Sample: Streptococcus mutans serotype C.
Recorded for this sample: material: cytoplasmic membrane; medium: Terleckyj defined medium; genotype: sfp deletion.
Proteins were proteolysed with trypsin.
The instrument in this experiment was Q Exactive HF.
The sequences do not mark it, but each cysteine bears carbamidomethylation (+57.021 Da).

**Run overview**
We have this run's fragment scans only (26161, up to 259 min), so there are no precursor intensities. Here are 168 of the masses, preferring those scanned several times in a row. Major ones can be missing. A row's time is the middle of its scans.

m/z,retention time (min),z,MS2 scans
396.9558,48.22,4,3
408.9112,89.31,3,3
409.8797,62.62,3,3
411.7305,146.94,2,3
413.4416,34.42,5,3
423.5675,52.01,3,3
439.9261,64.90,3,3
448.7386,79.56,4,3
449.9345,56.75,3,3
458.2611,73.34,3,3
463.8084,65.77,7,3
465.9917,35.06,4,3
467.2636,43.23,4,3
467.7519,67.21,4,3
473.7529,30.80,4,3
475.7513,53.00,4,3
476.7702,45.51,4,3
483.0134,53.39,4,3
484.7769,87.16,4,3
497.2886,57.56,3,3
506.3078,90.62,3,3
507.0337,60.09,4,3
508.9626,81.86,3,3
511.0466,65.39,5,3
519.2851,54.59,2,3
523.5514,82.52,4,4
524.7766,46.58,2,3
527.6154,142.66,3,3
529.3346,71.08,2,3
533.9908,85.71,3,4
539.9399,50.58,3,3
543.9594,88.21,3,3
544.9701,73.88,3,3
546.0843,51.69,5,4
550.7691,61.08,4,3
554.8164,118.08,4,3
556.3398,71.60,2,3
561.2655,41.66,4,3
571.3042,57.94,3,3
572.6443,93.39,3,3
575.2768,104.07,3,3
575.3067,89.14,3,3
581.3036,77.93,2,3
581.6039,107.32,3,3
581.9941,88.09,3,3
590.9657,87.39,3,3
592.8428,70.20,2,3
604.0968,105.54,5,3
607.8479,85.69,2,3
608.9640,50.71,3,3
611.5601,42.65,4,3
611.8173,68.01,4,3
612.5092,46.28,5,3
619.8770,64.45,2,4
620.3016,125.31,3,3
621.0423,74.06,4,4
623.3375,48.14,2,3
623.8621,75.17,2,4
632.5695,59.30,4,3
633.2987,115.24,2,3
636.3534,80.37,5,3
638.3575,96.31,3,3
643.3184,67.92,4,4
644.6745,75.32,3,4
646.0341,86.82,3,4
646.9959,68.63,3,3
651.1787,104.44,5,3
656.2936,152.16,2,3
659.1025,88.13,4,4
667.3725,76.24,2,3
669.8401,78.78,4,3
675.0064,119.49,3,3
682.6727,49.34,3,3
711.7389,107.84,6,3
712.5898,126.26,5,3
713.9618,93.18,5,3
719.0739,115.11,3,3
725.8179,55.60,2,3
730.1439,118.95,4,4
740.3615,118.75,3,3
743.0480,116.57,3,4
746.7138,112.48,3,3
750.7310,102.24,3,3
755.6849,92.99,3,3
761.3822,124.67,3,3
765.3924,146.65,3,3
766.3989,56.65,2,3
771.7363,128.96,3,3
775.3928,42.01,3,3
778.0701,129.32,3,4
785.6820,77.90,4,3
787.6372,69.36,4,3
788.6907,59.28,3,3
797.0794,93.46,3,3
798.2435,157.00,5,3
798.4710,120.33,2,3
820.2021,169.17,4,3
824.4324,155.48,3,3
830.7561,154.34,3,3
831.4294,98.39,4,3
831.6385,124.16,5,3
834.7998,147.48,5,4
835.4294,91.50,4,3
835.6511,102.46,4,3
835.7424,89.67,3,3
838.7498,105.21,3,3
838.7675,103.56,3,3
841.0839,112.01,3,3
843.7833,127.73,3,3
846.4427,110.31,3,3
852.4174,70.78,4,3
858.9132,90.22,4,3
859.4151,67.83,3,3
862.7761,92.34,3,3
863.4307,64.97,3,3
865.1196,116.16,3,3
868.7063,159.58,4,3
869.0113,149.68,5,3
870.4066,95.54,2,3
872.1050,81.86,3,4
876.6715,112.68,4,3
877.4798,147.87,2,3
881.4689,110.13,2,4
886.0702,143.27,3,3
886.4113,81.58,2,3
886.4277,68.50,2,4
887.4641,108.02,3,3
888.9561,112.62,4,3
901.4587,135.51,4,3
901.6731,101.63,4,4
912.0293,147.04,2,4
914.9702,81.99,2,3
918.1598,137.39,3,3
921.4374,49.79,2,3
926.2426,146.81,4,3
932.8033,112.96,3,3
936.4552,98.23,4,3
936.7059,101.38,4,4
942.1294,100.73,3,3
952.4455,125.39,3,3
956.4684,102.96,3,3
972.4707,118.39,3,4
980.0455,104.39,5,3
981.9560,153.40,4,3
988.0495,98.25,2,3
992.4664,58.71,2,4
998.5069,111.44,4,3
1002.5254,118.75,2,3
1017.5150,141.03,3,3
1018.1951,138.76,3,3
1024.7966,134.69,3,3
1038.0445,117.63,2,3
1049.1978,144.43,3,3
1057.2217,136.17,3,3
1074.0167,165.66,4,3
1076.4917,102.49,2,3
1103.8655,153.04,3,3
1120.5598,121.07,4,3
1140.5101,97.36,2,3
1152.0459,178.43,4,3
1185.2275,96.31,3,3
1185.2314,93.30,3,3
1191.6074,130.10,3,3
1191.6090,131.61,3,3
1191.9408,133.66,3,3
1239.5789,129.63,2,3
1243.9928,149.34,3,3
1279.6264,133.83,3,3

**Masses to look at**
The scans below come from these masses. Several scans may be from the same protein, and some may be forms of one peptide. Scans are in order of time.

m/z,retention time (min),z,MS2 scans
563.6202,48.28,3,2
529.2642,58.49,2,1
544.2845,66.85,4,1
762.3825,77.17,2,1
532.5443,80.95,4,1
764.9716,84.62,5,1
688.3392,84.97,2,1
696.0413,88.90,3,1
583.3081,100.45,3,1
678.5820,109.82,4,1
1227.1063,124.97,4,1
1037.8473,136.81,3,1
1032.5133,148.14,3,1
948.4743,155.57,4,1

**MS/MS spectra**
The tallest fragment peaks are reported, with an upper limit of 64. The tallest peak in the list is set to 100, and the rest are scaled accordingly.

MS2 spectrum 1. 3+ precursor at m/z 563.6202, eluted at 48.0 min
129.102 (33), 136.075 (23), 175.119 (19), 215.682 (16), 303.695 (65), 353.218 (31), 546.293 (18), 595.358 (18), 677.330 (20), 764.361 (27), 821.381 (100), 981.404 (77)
Peak annotations:
175.119: y1
353.218: int(PGVV)
546.293: y4
595.358: b6
677.330: y5
764.361: y6
821.381: y7
Leading candidate: NKPGVVLCGSMEELR (99%)
Protein: YrdC-like domain-containing protein (SMU_1377c, Q8DTG7)

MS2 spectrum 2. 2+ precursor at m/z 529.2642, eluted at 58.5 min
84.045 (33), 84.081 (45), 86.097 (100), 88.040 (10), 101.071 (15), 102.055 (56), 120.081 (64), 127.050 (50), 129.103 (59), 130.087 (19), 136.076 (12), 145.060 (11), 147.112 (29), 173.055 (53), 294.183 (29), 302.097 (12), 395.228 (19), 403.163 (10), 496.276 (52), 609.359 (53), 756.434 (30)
Peak annotations:
84.045: imm E-H2O
84.081: imm K-NH3
86.097: imm L/I
88.040: imm D
102.055: imm E
120.081: imm F
129.103: y1-H2O
130.087: y1-NH3
145.060: a2
147.112: y1
173.055: b2
294.183: y2
302.097: b3
395.228: y3
496.276: y4
609.359: y5
756.434: y6
Leading candidate: GDEFITTFK (99%)
Protein: UDP-N-acetylmuramoylalanine--D-glutamate ligase (murD, Q8DVE3)

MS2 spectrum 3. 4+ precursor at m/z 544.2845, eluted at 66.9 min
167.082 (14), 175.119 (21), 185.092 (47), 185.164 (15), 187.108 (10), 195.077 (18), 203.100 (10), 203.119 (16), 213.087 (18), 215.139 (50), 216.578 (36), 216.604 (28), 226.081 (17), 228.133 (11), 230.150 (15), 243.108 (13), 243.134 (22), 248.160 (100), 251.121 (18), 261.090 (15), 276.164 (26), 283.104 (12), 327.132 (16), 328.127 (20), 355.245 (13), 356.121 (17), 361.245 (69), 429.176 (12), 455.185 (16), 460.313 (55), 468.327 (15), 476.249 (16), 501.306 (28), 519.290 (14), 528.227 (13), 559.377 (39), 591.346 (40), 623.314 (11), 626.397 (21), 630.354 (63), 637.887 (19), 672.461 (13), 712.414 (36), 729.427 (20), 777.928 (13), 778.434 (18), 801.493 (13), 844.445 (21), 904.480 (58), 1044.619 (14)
Peak annotations:
203.100: a2
213.087: b2-H2O
230.150: y2-H2O
248.160: y2
327.132: b3-H2O
361.245: y3
455.185: b4-H2O
460.313: y4
559.377: y5
591.346: y10++
672.461: y6
712.414: y12++
777.928: y13++
778.434: y13++ isotope
801.493: y7
1044.619: y9
Leading candidate: ETNQFMEIHDKELVVLTK (99%)
Protein: Glutamine--fructose-6-phosphate aminotransferase [isomerizing] (glmS, Q8DTY0)

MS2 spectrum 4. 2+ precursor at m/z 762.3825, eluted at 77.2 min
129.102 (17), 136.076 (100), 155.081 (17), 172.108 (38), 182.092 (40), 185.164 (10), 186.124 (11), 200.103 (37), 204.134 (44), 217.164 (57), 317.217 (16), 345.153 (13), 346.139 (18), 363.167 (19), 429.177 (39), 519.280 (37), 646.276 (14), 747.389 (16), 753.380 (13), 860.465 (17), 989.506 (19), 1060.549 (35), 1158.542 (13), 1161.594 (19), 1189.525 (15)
Peak annotations:
129.102: y1-H2O
136.076: imm Y
172.108: a2
182.092: b2-H2O
186.124: y2-H2O
200.103: b2
204.134: y2
317.217: y3
345.153: b3-H2O
346.139: b3-NH3
363.167: b3
519.280: y5
646.276: b6-H2O
747.389: y7
753.380: precursor-H2O++
860.465: y8
989.506: y9
1060.549: y10
1161.594: y11
1189.525: b11-H2O
Leading candidate: QAYTAELDLSDIGK (99%)
Protein: Glutamine--fructose-6-phosphate aminotransferase [isomerizing] (glmS, Q8DTY0)

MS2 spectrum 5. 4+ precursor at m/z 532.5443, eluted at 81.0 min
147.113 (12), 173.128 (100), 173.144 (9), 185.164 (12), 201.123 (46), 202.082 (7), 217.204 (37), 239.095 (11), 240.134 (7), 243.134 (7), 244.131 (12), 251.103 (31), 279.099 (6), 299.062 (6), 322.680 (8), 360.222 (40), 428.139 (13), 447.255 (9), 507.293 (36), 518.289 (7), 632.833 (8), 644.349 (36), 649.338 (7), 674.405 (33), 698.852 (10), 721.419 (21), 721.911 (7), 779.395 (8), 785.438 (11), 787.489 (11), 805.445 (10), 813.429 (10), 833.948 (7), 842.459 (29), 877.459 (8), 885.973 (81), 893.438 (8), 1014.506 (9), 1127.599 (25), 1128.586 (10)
Peak annotations:
147.113: y1
173.128: a2
201.123: b2
202.082: int(SN)
240.134: b3-H2O
322.680: y6++
360.222: y4
507.293: y5
644.349: y6
785.438: y14++
833.948: y15-NH3++
842.459: y15++
877.459: y16-NH3++
885.973: y16++
Leading candidate: LSGVSNEAIRETLIHFGGVK (90%)
Protein: UDP-N-acetylmuramoylalanine--D-glutamate ligase (murD, Q8DVE3)

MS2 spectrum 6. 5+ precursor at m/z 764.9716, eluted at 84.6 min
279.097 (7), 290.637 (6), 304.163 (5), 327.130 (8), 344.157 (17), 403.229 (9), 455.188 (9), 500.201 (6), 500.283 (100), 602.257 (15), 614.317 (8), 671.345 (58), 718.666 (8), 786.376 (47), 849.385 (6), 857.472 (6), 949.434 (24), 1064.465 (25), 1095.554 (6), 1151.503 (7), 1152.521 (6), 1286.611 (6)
Peak annotations:
279.097: int(DY)
304.163: y2
327.130: b3-H2O
344.157: int(TNQ)
403.229: y3
455.188: b4-H2O
500.283: y4
602.257: b5-H2O
614.317: y5
671.345: y6
786.376: y7
849.385: b14-NH3++
949.434: y8
1064.465: y9
1151.503: y10
Leading candidate: ETNQFMEIHDKELVVLTKDTAQVSDYDGNPVER (90%)
Protein: Glutamine--fructose-6-phosphate aminotransferase [isomerizing] (glmS, Q8DTY0)

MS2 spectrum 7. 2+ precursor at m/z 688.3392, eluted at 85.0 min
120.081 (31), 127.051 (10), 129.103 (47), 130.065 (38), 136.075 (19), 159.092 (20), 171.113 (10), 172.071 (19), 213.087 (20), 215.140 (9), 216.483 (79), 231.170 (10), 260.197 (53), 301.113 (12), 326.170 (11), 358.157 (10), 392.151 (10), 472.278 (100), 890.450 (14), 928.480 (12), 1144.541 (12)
Peak annotations:
120.081: imm F
129.103: y1-H2O
172.071: b2
213.087: int(PD)
260.197: y2
301.113: b3
326.170: int(PDI)
358.157: int(DEL)
472.278: y4
928.480: y8
Leading candidate: GNEFDELVPDIK (90%)
Protein: UDP-N-acetylmuramoylalanine--D-glutamate ligase (murD, Q8DVE3)

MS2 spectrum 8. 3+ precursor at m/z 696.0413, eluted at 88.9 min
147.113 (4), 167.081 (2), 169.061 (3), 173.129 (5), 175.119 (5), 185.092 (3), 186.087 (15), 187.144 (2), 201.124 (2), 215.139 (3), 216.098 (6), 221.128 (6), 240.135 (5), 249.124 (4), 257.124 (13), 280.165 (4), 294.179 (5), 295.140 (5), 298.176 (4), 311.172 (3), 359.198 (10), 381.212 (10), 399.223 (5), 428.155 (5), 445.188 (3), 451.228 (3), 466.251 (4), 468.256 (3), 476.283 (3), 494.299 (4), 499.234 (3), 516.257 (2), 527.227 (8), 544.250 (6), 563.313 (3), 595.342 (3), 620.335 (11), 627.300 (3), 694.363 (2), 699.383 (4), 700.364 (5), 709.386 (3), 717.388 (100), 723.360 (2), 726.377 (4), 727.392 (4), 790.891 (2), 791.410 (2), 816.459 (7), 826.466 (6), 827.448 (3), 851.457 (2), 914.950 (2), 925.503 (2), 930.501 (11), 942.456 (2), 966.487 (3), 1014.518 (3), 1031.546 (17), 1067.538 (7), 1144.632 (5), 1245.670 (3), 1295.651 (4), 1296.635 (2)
Peak annotations:
167.081: int(PS-H2O)
169.061: b2-NH3
173.129: int(SL-CO)
175.119: y1
185.092: int(PS)
186.087: b2
187.144: int(LT-CO)
201.124: int(SL)
215.139: int(LT)
216.098: int(TN)
257.124: b3
280.165: int(PSL-H2O)
298.176: int(PSL)
311.172: int(NVP)
359.198: y7++
399.223: int(PSLT)
428.155: b5-NH3
445.188: b5
476.283: y4
516.257: a6
527.227: b6-NH3
544.250: b6
563.313: y5
620.335: y6
699.383: y7-H2O
700.364: y7-NH3
717.388: y7
816.459: y8
930.501: y9
1014.518: y10-NH3
1031.546: y10
1144.632: y11
1245.670: y12
Leading candidate: ANAMGVPSLTITNVPGSTLSR (90%)
Protein: Glutamine--fructose-6-phosphate aminotransferase [isomerizing] (glmS, Q8DTY0)
Further peaks fit a co-eluting peptide: GSITFEGVDITDKSNDIFK [z=3] - y1 147.113, y2 294.179, y7 851.457, y8 966.487, y9 1067.538, y11 1295.651

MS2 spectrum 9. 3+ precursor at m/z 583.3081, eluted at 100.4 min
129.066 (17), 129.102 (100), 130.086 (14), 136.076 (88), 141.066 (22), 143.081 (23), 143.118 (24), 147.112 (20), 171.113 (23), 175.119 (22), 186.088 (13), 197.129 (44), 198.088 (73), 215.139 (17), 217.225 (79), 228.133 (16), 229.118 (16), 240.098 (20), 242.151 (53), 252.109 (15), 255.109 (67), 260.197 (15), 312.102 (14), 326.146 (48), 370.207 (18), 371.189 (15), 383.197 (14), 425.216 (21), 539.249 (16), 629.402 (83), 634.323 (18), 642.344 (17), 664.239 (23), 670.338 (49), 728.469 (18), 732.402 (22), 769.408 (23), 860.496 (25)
Peak annotations: none made
Leading candidate: unidentified

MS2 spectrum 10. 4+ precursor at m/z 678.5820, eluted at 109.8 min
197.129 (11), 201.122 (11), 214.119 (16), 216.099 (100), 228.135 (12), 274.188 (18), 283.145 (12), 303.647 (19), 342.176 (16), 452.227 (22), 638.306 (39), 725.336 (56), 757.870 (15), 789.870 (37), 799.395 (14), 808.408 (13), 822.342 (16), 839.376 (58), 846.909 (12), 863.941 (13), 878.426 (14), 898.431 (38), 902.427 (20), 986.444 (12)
Peak annotations:
452.227: y3
638.306: y4
725.336: y5
799.395: b14++
822.342: y6-NH3
839.376: y6
986.444: y7
Leading candidate: KGLDIDKIMMHLSDQFNSWNYR (90%)
Protein: YrdC-like domain-containing protein (SMU_1377c, Q8DTG7)

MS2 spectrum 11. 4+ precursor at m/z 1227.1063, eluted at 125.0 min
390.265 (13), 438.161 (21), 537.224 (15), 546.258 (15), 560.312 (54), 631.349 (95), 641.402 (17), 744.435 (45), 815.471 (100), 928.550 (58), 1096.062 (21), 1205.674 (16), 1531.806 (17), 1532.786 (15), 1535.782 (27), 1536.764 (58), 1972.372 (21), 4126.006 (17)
Peak annotations: none made
Leading candidate: no reliable match

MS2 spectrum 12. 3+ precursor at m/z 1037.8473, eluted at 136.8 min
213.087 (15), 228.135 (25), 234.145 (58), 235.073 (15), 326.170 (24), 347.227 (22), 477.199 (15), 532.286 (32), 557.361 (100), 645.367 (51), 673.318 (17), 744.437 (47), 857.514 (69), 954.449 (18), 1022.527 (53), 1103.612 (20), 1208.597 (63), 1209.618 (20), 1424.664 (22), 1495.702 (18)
Peak annotations:
234.145: y2
235.073: b2
326.170: int(PVE)
347.227: y3
477.199: b4
557.361: y5
673.318: b6-H2O
1022.527: y9
1208.597: y10
1424.664: y12
1495.702: y13
Leading candidate: SM(+15.99)IETLTDTPVELGIASEWGYNMPLLSK (90%)
Protein: Glutamine--fructose-6-phosphate aminotransferase [isomerizing] (glmS, Q8DTY0)

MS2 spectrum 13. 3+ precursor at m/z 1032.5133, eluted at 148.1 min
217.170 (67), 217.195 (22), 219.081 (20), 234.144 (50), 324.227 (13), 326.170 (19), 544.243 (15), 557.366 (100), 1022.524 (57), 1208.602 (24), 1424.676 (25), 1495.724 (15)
Relative to scan 12, this peptide measures about 16.00 Da lighter. Recurring here: that scan's y2, y5, y9, y10, y12 and y13.
Peak annotations:
219.081: b2
234.144: y2
324.227: int(PLL)
326.170: int(PVE)
544.243: b5-H2O
557.366: y5
1022.524: y9
1208.602: y10
1424.676: y12
1495.724: y13
Leading candidate: SMIETLTDTPVELGIASEWGYNMPLLSK (90%)
Protein: Glutamine--fructose-6-phosphate aminotransferase [isomerizing] (glmS, Q8DTY0)

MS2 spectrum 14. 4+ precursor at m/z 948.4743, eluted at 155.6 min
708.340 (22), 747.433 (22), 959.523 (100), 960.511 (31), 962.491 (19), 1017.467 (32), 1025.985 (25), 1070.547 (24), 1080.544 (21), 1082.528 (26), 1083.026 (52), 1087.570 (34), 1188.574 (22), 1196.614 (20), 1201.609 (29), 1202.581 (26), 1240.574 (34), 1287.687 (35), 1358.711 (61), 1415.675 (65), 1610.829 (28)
Peak annotations:
708.340: b13++
747.433: y6
959.523: y8
962.491: b18-NH3++
1017.467: y18-NH3++
1025.985: y18++
1070.547: b10
1082.528: y19++
1083.026: y19++ isotope
1087.570: y9
1287.687: y11
1358.711: y12
1415.675: b13
1610.829: b15-NH3
Leading candidate: VEGIGERIESMVDLVIEADDYVASIQPDKTIETR (90%)
Protein: YrdC-like domain-containing protein (SMU_1377c, Q8DTG7)

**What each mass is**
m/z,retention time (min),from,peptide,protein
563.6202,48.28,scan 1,NKPGVVLCGSMEELR,YrdC-like domain-containing protein (Q8DTG7)
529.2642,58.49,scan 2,GDEFITTFK,murD
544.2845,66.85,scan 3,ETNQFMEIHDKELVVLTK,glmS
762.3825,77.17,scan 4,QAYTAELDLSDIGK,glmS
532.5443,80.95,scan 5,LSGVSNEAIRETLIHFGGVK,murD
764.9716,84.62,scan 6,ETNQFMEIHDKELVVLTKDTAQVSDYDGNPVER,glmS
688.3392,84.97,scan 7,GNEFDELVPDIK,murD
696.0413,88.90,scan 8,ANAMGVPSLTITNVPGSTLSR,glmS
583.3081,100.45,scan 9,unassigned,-
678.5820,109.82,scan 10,KGLDIDKIMMHLSDQFNSWNYR,YrdC-like domain-containing protein (Q8DTG7)
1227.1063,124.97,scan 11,unassigned,-
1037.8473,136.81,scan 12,SM(+15.99)IETLTDTPVELGIASEWGYNMPLLSK,glmS
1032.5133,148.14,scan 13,SMIETLTDTPVELGIASEWGYNMPLLSK,glmS
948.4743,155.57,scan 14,VEGIGERIESMVDLVIEADDYVASIQPDKTIETR,YrdC-like domain-containing protein (Q8DTG7)

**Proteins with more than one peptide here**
- Scans 1, 10 and 14: 3 peptides of YrdC-like domain-containing protein (SMU_1377c, Q8DTG7). These scans cover residues 56-70, 166-199 and 235-256 of its 261 residues.
- Scans 2, 5 and 7: 3 peptides of UDP-N-acetylmuramoylalanine--D-glutamate ligase (murD, Q8DVE3). These scans cover residues 292-311, 359-370 and 438-446 of its 451 residues.
- Scans 3, 4, 6, 8, 12 and 13: 5 peptides of Glutamine--fructose-6-phosphate aminotransferase [isomerizing] (glmS, Q8DTY0). These scans cover residues 200-246, 311-338 and 361-381 of its 604 residues.